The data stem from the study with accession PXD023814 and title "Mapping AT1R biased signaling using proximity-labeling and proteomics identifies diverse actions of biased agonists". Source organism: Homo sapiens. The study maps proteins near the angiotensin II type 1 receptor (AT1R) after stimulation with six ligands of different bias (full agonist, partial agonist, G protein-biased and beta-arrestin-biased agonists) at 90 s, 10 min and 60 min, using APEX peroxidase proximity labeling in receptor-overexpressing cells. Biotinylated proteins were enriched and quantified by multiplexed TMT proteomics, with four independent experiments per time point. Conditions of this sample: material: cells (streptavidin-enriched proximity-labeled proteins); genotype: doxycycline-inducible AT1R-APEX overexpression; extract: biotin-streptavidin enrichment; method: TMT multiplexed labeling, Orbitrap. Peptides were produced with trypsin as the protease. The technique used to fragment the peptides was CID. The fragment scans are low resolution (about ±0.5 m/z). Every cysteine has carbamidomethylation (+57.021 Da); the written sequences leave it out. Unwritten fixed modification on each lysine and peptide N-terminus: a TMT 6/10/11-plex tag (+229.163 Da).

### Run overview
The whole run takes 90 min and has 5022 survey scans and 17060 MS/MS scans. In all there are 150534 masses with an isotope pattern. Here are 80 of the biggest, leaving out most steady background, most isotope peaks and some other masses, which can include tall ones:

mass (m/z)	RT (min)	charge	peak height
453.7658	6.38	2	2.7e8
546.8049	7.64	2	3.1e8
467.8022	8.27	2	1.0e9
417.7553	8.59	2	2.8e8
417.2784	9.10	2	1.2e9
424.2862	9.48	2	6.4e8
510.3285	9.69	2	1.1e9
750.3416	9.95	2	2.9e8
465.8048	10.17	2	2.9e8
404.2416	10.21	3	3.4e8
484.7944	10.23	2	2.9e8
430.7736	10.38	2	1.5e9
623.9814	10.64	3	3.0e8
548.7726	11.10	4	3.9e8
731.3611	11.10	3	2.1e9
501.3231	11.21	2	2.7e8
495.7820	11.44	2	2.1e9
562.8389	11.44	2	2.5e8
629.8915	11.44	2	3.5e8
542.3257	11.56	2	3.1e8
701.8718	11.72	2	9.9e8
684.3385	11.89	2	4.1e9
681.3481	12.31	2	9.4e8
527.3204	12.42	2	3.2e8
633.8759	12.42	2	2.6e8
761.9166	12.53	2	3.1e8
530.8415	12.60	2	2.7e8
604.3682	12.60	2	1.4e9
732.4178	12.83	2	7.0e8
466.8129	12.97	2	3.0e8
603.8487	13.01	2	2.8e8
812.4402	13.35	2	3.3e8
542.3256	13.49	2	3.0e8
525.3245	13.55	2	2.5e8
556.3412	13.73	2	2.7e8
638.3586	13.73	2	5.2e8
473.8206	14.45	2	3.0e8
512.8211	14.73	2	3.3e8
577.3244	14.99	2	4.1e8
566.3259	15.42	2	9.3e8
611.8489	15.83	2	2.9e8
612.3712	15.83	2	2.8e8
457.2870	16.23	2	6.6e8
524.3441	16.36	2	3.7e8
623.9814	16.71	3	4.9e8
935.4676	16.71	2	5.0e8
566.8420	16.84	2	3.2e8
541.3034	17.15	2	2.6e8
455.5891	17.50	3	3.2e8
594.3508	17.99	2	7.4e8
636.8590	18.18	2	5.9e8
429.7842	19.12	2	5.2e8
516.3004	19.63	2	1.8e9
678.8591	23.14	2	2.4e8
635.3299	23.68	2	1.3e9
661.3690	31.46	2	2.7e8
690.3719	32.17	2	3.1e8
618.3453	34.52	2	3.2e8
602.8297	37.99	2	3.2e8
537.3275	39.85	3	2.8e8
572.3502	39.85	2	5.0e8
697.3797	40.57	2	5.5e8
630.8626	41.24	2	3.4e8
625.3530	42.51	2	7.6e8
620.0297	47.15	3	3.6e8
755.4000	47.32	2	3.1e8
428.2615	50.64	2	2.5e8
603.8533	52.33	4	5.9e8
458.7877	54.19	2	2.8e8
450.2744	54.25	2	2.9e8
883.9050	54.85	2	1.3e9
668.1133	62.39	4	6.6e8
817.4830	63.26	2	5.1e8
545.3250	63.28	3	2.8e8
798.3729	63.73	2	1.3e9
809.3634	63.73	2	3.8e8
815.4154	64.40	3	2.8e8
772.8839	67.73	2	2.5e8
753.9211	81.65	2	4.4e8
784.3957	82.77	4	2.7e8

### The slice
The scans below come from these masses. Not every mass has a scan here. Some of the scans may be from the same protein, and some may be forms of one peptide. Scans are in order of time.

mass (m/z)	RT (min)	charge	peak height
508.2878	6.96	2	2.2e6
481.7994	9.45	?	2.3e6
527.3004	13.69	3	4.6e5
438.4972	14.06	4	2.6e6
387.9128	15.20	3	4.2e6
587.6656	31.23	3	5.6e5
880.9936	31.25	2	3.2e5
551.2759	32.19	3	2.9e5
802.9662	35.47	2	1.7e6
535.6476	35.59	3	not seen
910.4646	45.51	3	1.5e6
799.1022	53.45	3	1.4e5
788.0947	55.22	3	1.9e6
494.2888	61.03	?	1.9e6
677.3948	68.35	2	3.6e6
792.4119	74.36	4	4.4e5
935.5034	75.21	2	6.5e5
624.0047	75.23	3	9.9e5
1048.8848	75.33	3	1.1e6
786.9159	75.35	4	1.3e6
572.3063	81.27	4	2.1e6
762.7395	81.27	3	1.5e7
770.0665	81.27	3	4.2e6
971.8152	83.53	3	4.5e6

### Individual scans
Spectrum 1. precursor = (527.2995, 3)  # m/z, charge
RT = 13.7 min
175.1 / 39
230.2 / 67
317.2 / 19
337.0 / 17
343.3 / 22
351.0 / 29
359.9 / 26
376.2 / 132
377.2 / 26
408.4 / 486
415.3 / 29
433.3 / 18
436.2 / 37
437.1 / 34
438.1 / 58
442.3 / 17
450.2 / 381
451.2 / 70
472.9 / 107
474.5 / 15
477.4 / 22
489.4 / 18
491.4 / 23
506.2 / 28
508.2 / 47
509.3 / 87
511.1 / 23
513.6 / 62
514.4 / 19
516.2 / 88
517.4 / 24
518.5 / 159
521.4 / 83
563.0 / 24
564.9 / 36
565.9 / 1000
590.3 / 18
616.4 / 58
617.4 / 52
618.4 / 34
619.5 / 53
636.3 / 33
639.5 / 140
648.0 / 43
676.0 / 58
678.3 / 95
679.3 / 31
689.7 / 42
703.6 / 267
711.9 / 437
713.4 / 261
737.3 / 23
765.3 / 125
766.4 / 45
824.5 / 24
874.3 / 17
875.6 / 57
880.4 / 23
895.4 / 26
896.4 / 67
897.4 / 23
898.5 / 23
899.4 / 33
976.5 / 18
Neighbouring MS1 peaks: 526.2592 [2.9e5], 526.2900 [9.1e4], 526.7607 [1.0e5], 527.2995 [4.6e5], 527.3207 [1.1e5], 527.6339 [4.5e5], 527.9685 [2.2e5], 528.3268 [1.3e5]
Candidate peptides:
1) LKDEADFQR, firm, 99%
From: USP6 N-terminal-like protein (USP6NL, Q92738)
Matched peaks: 175.1 -> y1, 450.2 -> y3, 636.3 -> y5, 765.3 -> y6, 880.4 -> y7, 619.5 -> y8 2+, 343.3 -> b1, 408.4 -> b3 2+, 472.9 -> b4 2+, 565.9 -> b6 2+, 639.5 -> b7 2+, 703.6 -> b8 2+, 521.4 -> precursor-H2O 3+, 451.2 -> y3 M+1, 766.4 -> y6 M+1

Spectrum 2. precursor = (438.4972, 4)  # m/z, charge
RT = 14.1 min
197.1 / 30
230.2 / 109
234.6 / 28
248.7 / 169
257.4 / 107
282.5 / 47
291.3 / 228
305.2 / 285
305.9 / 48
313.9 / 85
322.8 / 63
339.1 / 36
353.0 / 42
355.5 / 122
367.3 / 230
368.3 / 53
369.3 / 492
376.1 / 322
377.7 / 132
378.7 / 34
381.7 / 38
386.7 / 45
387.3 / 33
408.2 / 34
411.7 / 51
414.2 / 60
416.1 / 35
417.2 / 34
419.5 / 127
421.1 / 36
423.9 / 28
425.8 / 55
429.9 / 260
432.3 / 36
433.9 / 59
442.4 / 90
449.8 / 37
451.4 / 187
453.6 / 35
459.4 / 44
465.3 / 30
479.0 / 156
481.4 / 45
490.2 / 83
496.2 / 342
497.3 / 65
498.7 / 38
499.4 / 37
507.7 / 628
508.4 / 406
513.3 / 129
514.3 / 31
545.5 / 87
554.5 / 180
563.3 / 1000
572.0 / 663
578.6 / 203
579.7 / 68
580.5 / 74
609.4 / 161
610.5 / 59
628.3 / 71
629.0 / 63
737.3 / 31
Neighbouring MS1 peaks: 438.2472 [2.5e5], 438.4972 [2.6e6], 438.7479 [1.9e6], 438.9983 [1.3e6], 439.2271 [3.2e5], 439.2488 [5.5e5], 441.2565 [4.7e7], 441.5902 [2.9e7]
Candidate peptides:
1) HELQLEQMHK, firm, 99%
From: Serine/threonine-protein kinase 10 (STK10, O94804)
Matched peaks: 376.1 -> y1, 513.3 -> y2, 257.4 -> y2 2+, 451.4 -> y5 2+, 507.7 -> y6 2+, 572.0 -> y7 2+, 628.3 -> y8 2+, 419.5 -> y8 3+, 367.3 -> b1, 496.2 -> b2, 248.7 -> b2 2+, 609.4 -> b3, 305.2 -> b3 2+, 737.3 -> b4, 369.3 -> b4 2+, 425.8 -> b5 2+, 490.2 -> b6 2+, 554.5 -> b7 2+, 442.4 -> y5-H2O 2+, 368.3 -> b1 M+1, 497.3 -> b2 M+1, 514.3 -> y2 M+1, 610.5 -> b3 M+1

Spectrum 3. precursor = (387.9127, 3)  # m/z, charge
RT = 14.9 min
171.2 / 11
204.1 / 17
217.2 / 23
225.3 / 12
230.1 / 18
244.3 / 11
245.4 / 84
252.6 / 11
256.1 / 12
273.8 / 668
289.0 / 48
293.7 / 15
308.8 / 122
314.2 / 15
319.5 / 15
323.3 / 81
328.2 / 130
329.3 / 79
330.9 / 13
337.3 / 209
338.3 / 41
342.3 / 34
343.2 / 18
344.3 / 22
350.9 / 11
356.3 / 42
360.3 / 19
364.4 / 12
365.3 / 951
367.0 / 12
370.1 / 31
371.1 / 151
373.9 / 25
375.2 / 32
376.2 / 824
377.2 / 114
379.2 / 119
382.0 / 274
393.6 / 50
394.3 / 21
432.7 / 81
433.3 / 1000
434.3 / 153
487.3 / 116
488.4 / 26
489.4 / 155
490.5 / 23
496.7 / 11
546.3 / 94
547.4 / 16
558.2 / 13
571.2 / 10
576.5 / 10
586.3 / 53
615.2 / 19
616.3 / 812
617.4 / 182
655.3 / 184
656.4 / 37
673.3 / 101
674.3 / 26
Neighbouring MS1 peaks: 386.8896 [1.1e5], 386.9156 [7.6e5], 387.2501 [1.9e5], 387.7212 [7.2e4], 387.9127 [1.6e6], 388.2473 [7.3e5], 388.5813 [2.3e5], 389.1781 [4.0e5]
Candidate peptides:
1) TGVELGK, fair, 70%
Matched peaks: 376.2 -> y1, 433.3 -> y2, 217.2 -> y2 2+, 546.3 -> y3, 273.8 -> y3 2+, 487.3 -> b3, 616.3 -> b4, 308.8 -> b4 2+, 365.3 -> b5 2+, 393.6 -> b6 2+, 356.3 -> b5-H2O 2+, 382.0 -> precursor-H2O 3+, 377.2 -> y1 M+1, 434.3 -> y2 M+1, 488.4 -> b3 M+1, 547.4 -> y3 M+1, 617.4 -> b4 M+1

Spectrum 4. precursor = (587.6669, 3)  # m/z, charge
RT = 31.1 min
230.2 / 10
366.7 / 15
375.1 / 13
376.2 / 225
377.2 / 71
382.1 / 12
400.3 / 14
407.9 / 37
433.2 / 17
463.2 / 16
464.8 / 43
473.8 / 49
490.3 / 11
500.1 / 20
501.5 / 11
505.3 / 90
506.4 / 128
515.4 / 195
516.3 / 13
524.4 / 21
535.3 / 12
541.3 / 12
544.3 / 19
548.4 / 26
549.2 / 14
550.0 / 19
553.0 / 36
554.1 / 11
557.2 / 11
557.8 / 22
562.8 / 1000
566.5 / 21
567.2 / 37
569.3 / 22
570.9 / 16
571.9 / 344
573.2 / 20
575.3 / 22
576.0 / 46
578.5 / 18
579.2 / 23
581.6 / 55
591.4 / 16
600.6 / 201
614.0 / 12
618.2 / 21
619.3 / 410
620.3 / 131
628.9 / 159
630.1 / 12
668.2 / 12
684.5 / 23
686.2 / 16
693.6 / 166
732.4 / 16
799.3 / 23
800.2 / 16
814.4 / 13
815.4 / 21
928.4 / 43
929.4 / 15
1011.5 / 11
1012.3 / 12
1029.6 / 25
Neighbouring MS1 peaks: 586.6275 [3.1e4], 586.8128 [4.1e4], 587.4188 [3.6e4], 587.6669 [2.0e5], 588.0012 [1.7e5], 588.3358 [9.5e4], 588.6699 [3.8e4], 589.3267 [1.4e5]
Candidate peptides:
1) PNSSALETLGGEK, firm, 99%
From: Serine/threonine-protein kinase 10 (STK10, O94804)
Matched peaks: 376.2 -> y1, 505.3 -> y2, 619.3 -> y4, 799.3 -> b6, 928.4 -> b7, 464.8 -> b7 2+, 1029.6 -> b8, 515.4 -> b8 2+, 571.9 -> b9 2+, 600.6 -> b10 2+, 628.9 -> b11 2+, 693.6 -> b12 2+, 815.4 -> y6-H2O, 506.4 -> b8-H2O 2+, 562.8 -> b9-H2O 2+, 684.5 -> b12-H2O 2+, 377.2 -> y1 M+1, 620.3 -> y4 M+1, 929.4 -> b7 M+1

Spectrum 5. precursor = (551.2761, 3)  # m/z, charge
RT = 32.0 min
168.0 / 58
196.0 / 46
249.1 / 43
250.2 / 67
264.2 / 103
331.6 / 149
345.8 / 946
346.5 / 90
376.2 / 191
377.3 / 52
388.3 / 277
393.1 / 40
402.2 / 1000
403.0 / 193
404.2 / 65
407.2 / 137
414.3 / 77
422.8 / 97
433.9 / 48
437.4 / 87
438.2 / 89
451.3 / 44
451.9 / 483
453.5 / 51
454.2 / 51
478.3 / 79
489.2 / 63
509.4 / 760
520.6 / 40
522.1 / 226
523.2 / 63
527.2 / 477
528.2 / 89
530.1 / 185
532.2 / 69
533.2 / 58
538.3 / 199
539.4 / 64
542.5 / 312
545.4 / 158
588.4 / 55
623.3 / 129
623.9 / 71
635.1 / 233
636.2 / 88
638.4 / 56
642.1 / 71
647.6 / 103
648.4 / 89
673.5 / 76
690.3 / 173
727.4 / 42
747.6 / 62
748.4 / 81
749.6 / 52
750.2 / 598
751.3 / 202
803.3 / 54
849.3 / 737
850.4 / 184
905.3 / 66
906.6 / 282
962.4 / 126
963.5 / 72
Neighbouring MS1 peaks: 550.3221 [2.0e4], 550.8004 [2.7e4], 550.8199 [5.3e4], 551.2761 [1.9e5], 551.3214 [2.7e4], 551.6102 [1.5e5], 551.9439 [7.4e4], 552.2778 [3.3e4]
Candidate peptides:
1) CHYLVDLDTMR, firm, 99%
From: Alpha-1,2-mannosyltransferase ALG9 (ALG9, Q9H6U8)
Matched peaks: 407.2 -> y3, 522.1 -> y4, 635.1 -> y5, 750.2 -> y6, 849.3 -> y7, 962.4 -> y8, 527.2 -> b2, 264.2 -> b2 2+, 690.3 -> b3, 345.8 -> b3 2+, 803.3 -> b4, 402.2 -> b4 2+, 451.9 -> b5 2+, 509.4 -> b6 2+, 545.4 -> precursor-H2O 3+, 523.2 -> y4 M+1, 528.2 -> b2 M+1, 636.2 -> y5 M+1, 751.3 -> y6 M+1, 850.4 -> y7 M+1, 963.5 -> y8 M+1

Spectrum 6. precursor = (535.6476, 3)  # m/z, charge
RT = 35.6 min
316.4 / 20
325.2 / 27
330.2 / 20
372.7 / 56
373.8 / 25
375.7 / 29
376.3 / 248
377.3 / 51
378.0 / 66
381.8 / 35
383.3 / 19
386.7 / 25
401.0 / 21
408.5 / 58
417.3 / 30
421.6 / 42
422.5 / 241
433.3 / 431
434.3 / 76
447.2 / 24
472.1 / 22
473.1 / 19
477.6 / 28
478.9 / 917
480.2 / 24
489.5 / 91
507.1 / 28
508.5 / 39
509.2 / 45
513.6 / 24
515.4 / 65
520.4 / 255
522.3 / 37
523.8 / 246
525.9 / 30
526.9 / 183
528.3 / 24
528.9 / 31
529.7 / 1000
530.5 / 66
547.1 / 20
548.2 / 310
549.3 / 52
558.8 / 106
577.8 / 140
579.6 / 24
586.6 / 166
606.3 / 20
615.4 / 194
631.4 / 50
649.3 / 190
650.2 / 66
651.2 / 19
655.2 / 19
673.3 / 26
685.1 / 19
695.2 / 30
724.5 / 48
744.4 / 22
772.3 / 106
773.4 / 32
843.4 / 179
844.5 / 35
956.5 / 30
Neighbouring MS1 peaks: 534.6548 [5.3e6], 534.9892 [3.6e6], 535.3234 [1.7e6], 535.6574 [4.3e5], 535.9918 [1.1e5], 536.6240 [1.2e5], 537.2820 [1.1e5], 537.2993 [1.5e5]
Candidate peptides:
1) ENISVALTDGK, firm, 99%
From: BMP-2-inducible protein kinase (BMP2K, Q9NSY1)
Matched peaks: 376.3 -> y1, 433.3 -> y2, 548.2 -> y3, 649.3 -> y4, 381.8 -> y5 2+, 417.3 -> y6 2+, 673.3 -> b4, 772.3 -> b5, 386.7 -> b5 2+, 843.4 -> b6, 422.5 -> b6 2+, 956.5 -> b7, 478.9 -> b7 2+, 586.6 -> b9 2+, 615.4 -> b10 2+, 631.4 -> y4-H2O, 520.4 -> b8-H2O 2+, 577.8 -> b9-H2O 2+, 377.3 -> y1 M+1, 434.3 -> y2 M+1, 549.3 -> y3 M+1, 650.2 -> y4 M+1, 773.4 -> b5 M+1, 844.5 -> b6 M+1

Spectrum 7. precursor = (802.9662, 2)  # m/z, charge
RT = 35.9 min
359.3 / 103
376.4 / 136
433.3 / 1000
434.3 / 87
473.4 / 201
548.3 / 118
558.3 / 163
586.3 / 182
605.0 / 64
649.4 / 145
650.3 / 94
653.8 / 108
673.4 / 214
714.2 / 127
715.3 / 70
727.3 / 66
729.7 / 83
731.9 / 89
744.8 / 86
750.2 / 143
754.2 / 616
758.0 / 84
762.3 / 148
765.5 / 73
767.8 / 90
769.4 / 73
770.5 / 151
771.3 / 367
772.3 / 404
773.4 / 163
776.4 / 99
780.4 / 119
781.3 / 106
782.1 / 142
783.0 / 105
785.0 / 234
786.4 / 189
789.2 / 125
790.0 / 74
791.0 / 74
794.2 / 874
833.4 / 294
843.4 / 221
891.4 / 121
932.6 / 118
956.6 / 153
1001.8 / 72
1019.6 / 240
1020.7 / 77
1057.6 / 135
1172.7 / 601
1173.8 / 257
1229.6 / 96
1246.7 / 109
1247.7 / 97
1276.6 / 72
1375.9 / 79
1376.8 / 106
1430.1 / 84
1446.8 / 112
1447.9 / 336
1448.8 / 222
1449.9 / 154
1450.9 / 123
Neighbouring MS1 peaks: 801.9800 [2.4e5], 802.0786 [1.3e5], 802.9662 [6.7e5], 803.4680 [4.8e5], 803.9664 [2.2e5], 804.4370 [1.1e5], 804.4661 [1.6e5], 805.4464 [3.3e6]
The same neutral mass as scan 6, at another charge and at about the same time. Shared peaks include that scan's b4, b5, b6, b7, y1, y2, y3 and y4.
Candidate peptides:
1) ENISVALTDGK, firm, 99%
From: BMP-2-inducible protein kinase (BMP2K, Q9NSY1)
Matched peaks: 376.4 -> y1, 433.3 -> y2, 548.3 -> y3, 649.4 -> y4, 833.4 -> y6, 932.6 -> y7, 1019.6 -> y8, 1246.7 -> y10, 359.3 -> b1, 586.3 -> b3, 673.4 -> b4, 772.3 -> b5, 843.4 -> b6, 956.6 -> b7, 1057.6 -> b8, 1172.7 -> b9, 1229.6 -> b10, 1001.8 -> y8-H2O, 558.3 -> a3, 794.2 -> precursor-H2O 2+, 434.3 -> y2 M+1, 773.4 -> b5 M+1, 1020.7 -> y8 M+1, 1173.8 -> b9 M+1, 1247.7 -> y10 M+1

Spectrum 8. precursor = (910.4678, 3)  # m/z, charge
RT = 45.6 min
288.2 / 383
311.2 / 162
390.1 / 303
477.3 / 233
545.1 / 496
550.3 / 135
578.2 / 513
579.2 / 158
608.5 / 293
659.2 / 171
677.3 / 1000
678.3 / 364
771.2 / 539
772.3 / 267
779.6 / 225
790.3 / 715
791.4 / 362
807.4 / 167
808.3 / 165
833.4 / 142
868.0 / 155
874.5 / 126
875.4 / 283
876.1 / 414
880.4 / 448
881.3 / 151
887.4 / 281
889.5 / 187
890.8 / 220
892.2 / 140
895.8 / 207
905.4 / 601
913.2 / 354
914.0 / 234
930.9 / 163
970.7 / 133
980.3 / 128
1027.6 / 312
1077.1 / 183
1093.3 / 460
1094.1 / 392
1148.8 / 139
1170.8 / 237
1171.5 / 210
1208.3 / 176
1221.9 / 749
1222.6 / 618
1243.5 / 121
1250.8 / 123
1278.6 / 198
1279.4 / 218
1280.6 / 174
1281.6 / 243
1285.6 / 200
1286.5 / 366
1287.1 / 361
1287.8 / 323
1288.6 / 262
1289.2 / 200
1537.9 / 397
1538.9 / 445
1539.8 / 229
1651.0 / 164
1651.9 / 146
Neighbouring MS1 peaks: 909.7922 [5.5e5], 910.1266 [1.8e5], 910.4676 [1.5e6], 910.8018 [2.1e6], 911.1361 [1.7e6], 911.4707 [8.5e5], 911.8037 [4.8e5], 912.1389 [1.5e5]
Candidate peptides:
1) CSTVLDPNVLVTCNRPEQEIR, firm, 99%
From: Ephrin-B1 (EFNB1, P98172)
Matched peaks: 288.2 -> y2, 545.1 -> y4, 771.2 -> y6, 807.4 -> y13 2+, 913.2 -> y15 2+, 970.7 -> y16 2+, 1077.1 -> y18 2+, 1170.8 -> y20 2+, 390.1 -> b1, 477.3 -> b2, 578.2 -> b3, 677.3 -> b4, 790.3 -> b5, 905.4 -> b6, 980.3 -> b15 2+, 1093.3 -> b17 2+, 1221.9 -> b19 2+, 1278.6 -> b20 2+, 1285.6 -> y10-NH3, 659.2 -> b4-H2O, 887.4 -> b6-H2O, 550.3 -> a3, 579.2 -> b3 M+1, 678.3 -> b4 M+1, 791.4 -> b5 M+1

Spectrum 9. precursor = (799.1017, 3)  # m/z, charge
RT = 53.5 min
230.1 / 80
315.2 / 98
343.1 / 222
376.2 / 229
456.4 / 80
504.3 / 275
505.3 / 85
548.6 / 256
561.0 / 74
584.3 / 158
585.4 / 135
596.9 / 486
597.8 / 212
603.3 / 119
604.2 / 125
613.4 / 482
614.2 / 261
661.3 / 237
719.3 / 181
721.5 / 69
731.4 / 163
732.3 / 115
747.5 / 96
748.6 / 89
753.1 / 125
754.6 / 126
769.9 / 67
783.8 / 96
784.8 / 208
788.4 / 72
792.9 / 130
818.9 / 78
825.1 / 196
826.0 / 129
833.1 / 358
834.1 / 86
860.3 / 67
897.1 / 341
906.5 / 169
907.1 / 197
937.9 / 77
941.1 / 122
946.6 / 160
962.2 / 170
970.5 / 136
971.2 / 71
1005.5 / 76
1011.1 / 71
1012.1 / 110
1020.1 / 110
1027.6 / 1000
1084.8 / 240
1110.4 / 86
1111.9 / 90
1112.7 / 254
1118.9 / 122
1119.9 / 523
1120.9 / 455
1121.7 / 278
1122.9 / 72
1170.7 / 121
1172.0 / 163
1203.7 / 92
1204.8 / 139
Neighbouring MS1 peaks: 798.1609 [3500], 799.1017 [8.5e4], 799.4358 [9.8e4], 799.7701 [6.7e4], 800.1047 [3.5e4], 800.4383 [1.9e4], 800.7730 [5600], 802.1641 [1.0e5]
Candidate peptides:
1) IIQYGPGPDETLEQVQK + a sodium ion in place of a proton (+21.982 Da) (site open), good, 90%
From: Actin remodeling regulator NHS (NHS, Q6T4R5)
Matched peaks: 376.2 -> y1, 504.3 -> y2, 603.3 -> y3, 731.4 -> y4, 860.3 -> y5, 613.4 -> y8 2+, 719.3 -> y10 2+, 825.1 -> y13 2+, 906.5 -> y14 2+, 970.5 -> y15 2+, 343.1 -> b1, 456.4 -> b2, 584.3 -> b3, 747.5 -> b4, 1170.7 -> b9, 661.3 -> b10 2+, 833.1 -> b13 2+, 897.1 -> b14 2+, 946.6 -> b15 2+, 315.2 -> a1, 505.3 -> y2 M+1

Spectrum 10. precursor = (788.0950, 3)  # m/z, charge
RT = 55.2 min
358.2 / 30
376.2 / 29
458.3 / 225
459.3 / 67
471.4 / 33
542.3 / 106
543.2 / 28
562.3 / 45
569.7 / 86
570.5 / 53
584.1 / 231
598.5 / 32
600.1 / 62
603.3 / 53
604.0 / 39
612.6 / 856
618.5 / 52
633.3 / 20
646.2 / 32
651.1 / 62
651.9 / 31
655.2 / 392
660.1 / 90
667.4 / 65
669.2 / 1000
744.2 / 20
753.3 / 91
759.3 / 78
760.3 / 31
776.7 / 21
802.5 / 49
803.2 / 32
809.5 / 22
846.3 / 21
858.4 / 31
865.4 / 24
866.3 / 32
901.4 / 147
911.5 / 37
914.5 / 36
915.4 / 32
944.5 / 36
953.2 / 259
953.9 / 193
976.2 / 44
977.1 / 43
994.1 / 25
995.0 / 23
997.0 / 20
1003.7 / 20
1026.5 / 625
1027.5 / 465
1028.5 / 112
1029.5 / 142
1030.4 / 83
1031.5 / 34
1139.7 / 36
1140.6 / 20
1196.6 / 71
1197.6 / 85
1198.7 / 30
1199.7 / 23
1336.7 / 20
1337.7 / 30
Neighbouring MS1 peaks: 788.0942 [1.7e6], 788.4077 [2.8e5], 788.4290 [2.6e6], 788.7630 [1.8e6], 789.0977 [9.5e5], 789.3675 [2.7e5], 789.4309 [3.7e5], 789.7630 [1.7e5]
Candidate peptides:
1) QLAPFQDHGLPAVSVDSPVR, firm, 99%
From: USP6 N-terminal-like protein (USP6NL, Q92738)
Matched peaks: 458.3 -> y4, 759.3 -> y7, 858.4 -> y8, 1026.5 -> y10, 1139.7 -> y11, 1196.6 -> y12, 667.4 -> y13 2+, 358.2 -> b1, 471.4 -> b2, 542.3 -> b3, 914.5 -> b6, 1029.5 -> b7, 584.1 -> b8 2+, 612.6 -> b9 2+, 1336.7 -> b10, 753.3 -> b12 2+, 802.5 -> b13 2+, 953.2 -> b16 2+, 660.1 -> b10-H2O 2+, 669.2 -> b10 2+ or y19 3+, 459.3 -> y4 M+1, 543.2 -> b3 M+1, 760.3 -> y7 M+1, 1027.5 -> y10 M+1, 1030.4 -> b7 M+1, 1140.6 -> y11 M+1

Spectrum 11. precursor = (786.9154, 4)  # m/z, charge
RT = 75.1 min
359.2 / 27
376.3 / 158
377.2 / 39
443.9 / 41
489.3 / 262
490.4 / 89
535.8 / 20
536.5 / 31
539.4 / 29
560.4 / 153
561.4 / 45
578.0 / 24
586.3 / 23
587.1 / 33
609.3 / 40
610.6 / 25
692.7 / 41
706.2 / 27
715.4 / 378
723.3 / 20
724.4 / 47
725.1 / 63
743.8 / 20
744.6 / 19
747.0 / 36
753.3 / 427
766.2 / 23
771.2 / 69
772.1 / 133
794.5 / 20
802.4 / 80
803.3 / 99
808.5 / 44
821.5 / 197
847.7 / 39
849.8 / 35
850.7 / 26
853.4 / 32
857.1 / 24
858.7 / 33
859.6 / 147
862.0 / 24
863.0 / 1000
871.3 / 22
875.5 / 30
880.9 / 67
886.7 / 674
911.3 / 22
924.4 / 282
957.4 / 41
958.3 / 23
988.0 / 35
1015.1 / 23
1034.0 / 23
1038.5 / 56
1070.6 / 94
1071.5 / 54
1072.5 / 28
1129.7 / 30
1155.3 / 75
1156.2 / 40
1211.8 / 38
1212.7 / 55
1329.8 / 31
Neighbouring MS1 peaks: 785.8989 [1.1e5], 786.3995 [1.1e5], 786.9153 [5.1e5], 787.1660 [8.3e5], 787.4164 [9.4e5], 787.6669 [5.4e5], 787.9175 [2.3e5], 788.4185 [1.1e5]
Candidate peptides:
1) QLGDNEAITQEIVGCAHLENYALK, firm, 99%
From: Vacuolar protein sorting-associated protein VTA1 homolog (VTA1, Q9NP79)
Matched peaks: 376.3 -> y1, 489.3 -> y2, 560.4 -> y3, 723.3 -> y4, 753.3 -> y11 2+, 802.4 -> y12 2+, 957.4 -> b7, 1070.6 -> b8, 1211.8 -> b20 2+, 359.2 -> y1-NH3, 377.2 -> y1 M+1, 490.4 -> y2 M+1, 561.4 -> y3 M+1, 958.3 -> b7 M+1, 1071.5 -> b8 M+1

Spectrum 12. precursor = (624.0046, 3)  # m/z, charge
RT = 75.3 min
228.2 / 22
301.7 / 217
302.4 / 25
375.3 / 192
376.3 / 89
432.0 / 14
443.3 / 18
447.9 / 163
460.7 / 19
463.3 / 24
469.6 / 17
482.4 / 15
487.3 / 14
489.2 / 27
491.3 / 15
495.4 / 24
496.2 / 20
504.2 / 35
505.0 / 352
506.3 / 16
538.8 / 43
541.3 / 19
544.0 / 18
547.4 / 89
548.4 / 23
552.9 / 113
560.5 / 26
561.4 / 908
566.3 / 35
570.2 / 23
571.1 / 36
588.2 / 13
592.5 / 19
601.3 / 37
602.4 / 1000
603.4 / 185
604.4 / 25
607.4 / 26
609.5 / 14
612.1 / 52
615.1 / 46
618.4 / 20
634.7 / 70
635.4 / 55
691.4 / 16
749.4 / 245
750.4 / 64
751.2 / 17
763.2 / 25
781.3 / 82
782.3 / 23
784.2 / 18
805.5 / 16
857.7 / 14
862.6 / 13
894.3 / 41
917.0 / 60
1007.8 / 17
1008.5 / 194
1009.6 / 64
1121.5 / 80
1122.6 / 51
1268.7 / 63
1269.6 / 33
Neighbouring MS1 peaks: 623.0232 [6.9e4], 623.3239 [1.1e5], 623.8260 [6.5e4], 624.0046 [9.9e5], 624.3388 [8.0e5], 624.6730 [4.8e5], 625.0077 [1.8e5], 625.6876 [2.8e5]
Candidate peptides:
1) DSDSFLNIFPEK, firm, 99%
From: Microtubule-actin cross-linking factor 1, isoforms 6/7 (MACF1, O94854)
Matched peaks: 602.4 -> y3, 301.7 -> y3 2+, 749.4 -> y4, 375.3 -> y4 2+, 547.4 -> b3, 781.3 -> b5, 894.3 -> b6, 447.9 -> b6 2+, 1008.5 -> b7, 505.0 -> b7 2+, 1121.5 -> b8, 561.4 -> b8 2+, 1268.7 -> b9, 548.4 -> b3 M+1, 603.4 -> y3 M+1, 750.4 -> y4 M+1, 782.3 -> b5 M+1, 1009.6 -> b7 M+1, 1122.6 -> b8 M+1, 1269.6 -> b9 M+1

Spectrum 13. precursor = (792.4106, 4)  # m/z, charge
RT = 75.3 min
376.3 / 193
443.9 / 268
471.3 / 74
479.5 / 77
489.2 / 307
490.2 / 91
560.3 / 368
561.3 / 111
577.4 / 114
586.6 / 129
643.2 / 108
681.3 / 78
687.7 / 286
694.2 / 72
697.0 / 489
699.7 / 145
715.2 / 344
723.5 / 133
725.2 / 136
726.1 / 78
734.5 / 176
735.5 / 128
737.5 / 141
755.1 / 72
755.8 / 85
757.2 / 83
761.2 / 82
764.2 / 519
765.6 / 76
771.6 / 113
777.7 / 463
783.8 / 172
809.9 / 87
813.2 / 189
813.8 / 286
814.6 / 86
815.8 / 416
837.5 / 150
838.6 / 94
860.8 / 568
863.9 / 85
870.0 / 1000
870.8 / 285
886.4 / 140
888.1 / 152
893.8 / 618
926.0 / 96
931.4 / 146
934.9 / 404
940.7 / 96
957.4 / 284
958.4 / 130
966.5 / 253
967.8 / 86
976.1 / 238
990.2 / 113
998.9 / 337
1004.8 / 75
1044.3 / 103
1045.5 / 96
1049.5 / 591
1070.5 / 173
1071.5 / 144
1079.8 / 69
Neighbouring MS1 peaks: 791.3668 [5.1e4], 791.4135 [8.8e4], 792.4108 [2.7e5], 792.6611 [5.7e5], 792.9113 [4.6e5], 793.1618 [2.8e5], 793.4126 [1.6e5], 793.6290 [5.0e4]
Candidate peptides: not identified

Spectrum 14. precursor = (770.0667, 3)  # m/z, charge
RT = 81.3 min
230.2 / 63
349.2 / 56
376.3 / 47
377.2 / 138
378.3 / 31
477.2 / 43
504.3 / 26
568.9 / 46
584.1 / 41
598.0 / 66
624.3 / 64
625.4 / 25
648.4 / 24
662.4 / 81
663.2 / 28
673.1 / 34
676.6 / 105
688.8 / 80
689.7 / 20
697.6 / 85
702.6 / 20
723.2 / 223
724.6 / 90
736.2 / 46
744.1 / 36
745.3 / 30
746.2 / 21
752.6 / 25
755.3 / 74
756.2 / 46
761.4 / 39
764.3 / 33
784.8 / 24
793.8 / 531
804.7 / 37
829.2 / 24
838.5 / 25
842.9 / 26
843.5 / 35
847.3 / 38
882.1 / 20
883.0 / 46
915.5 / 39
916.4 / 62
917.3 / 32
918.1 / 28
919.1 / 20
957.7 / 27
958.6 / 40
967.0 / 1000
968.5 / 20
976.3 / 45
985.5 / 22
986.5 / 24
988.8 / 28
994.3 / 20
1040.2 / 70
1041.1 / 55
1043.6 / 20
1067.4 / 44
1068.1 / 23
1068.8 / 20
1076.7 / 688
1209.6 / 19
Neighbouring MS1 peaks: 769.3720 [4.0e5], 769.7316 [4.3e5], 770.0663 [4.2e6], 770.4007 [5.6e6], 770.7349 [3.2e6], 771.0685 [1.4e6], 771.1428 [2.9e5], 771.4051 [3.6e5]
Candidate peptides:
1) FPAAGLEQEEFDVFTK with a sodium ion in place of a proton (+21.982 Da) (unlocalised), good, 90%
From: BMP-2-inducible protein kinase (BMP2K, Q9NSY1)
Matched peaks: 376.3 -> y1, 477.2 -> y2, 723.2 -> y4, 697.6 -> y9 2+, 377.2 -> b1, 915.5 -> b7, 1043.6 -> b8, 724.6 -> b11 2+, 793.8 -> b12 2+, 842.9 -> b13 2+, 916.4 -> b14 2+, 349.2 -> a1, 688.8 -> y9-NH3 2+ or y9-H2O 2+, 967.0 -> b15 2+ or y15 2+, 378.3 -> b1 M+1

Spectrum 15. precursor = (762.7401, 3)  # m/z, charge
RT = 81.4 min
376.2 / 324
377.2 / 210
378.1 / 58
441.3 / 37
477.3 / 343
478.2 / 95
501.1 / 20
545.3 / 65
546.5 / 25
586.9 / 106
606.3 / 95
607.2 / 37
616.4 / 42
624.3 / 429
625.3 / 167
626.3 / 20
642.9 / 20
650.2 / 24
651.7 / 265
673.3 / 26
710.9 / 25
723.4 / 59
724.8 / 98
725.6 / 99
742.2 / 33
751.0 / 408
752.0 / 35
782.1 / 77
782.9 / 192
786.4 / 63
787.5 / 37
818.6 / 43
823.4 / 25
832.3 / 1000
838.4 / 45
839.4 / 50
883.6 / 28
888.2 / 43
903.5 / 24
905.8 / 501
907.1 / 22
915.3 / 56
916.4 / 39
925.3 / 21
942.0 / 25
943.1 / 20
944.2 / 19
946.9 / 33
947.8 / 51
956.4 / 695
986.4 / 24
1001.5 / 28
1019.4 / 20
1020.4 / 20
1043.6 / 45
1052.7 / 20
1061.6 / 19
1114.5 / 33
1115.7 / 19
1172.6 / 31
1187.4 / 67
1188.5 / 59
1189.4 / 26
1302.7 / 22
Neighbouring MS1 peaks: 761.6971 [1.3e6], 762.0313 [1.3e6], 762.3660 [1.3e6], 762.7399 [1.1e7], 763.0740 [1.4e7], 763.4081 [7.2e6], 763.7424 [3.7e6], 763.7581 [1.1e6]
Against scan 14, this peptide measures about 21.98 Da lighter. The peaks in common include scan 14's b8, b11 2+, y1, y2 and y4. Moved by the same mass, divided by the ion's charge: scan 14's b13 2+ to 832.3, b14 2+ to 905.8.
Candidate peptides:
1) FPAAGLEQEEFDVFTK, firm, 99%
From: BMP-2-inducible protein kinase (BMP2K, Q9NSY1)
Matched peaks: 376.2 -> y1, 477.3 -> y2, 624.3 -> y3, 723.4 -> y4, 838.4 -> y5, 1114.5 -> y7, 751.0 -> y10 2+, 907.1 -> y14 2+, 545.3 -> b3, 616.4 -> b4, 673.3 -> b5, 786.4 -> b6, 1043.6 -> b8, 1172.6 -> b9, 586.9 -> b9 2+, 651.7 -> b10 2+, 724.8 -> b11 2+, 832.3 -> b13 2+, 905.8 -> b14 2+, 956.4 -> b15 2+, 606.3 -> y3-H2O, 478.2 -> y2 M+1, 607.2 -> y3-H2O M+1, 625.3 -> y3 M+1, 787.5 -> b6 M+1, 1115.7 -> y7 M+1

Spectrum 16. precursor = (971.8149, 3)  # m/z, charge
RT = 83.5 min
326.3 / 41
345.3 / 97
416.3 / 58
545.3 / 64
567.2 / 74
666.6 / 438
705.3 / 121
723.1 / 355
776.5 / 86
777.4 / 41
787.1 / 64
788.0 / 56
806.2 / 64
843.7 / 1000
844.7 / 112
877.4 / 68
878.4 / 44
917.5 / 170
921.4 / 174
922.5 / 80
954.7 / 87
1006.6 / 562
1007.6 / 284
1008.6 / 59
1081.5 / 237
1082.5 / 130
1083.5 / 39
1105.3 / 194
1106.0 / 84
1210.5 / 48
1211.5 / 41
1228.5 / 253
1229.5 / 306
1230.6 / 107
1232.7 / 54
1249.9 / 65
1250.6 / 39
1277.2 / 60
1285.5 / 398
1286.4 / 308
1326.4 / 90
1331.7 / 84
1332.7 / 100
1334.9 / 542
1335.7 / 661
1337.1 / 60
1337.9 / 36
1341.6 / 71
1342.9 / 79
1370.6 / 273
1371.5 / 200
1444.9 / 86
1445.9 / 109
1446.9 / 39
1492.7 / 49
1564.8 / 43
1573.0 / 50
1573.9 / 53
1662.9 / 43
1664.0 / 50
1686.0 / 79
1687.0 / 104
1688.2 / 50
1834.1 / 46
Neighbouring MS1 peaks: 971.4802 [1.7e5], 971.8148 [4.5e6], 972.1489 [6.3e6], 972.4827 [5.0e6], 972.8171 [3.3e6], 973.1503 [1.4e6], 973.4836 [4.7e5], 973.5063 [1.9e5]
Candidate peptides:
1) LQTGFTEPEVLQIFCDTCEAVAR, firm, 99%
From: BMP-2-inducible protein kinase (BMP2K, Q9NSY1)
Matched peaks: 345.3 -> y3, 416.3 -> y4, 545.3 -> y5, 705.3 -> y6, 806.2 -> y7, 921.4 -> y8, 1081.5 -> y9, 1228.5 -> y10, 1341.6 -> y11, 954.7 -> y16 2+, 776.5 -> b5, 877.4 -> b6, 1006.6 -> b7, 1232.7 -> b9, 1331.7 -> b10, 666.6 -> b10 2+, 1444.9 -> b11, 723.1 -> b11 2+, 1573.0 -> b12, 787.1 -> b12 2+, 1686.0 -> b13, 843.7 -> b13 2+, 917.5 -> b14 2+, 1105.3 -> b17 2+, 1249.9 -> b19 2+, 1285.5 -> b20 2+, 1334.9 -> b21 2+, 1370.6 -> b22 2+, 1210.5 -> y10-H2O, 1564.8 -> y13-H2O, 1277.2 -> y22-H2O 2+, 777.4 -> b5 M+1, 878.4 -> b6 M+1, 922.5 -> y8 M+1, 1007.6 -> b7 M+1, 1082.5 -> y9 M+1, 1573.9 -> b12 M+1

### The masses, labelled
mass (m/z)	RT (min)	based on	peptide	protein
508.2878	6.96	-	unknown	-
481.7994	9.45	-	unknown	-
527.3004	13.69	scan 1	LKDEADFQR	USP6NL
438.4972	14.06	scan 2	HELQLEQMHK	STK10
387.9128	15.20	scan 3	TGVELGK (uncertain)	-
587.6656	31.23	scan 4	PNSSALETLGGEK	STK10
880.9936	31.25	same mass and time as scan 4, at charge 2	PNSSALETLGGEK	STK10
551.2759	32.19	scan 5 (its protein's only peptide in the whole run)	CHYLVDLDTMR	ALG9 (rests on one peptide)
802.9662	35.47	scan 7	ENISVALTDGK	BMP2K
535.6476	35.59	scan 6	ENISVALTDGK	BMP2K
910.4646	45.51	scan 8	CSTVLDPNVLVTCNRPEQEIR	EFNB1
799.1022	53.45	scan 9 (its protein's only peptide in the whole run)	IIQYGPGPDETLEQVQK plus a sodium ion in place of a proton (+21.982 Da), site not determined	NHS (rests on one peptide)
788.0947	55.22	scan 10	QLAPFQDHGLPAVSVDSPVR	USP6NL
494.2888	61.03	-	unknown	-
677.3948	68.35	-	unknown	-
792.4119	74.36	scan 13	unknown	-
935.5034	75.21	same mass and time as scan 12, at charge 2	DSDSFLNIFPEK	MACF1
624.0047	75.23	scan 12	DSDSFLNIFPEK	MACF1
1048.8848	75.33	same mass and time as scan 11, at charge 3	QLGDNEAITQEIVGCAHLENYALK	VTA1
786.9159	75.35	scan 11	QLGDNEAITQEIVGCAHLENYALK	VTA1
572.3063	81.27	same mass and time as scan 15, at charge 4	FPAAGLEQEEFDVFTK	BMP2K
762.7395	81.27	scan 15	FPAAGLEQEEFDVFTK	BMP2K
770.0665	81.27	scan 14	FPAAGLEQEEFDVFTK + a sodium ion in place of a proton (+21.982 Da) (site open)	BMP2K
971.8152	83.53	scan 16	LQTGFTEPEVLQIFCDTCEAVAR	BMP2K

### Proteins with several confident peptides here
- Scans 1 and 10: 2 peptides of USP6 N-terminal-like protein (USP6NL, Q92738). These scans cover residues 443-451 and 768-787 of its 828 residues.
- Scans 2 and 4: 2 peptides of Serine/threonine-protein kinase 10 (STK10, O94804). These scans cover residues 452-464 and 587-596 of its 968 residues.
- Scans 6, 7, 14, 15 and 16: 3 peptides of BMP-2-inducible protein kinase (BMP2K, Q9NSY1). These scans cover residues 146-168, 885-900 and 1043-1053 of its 1161 residues.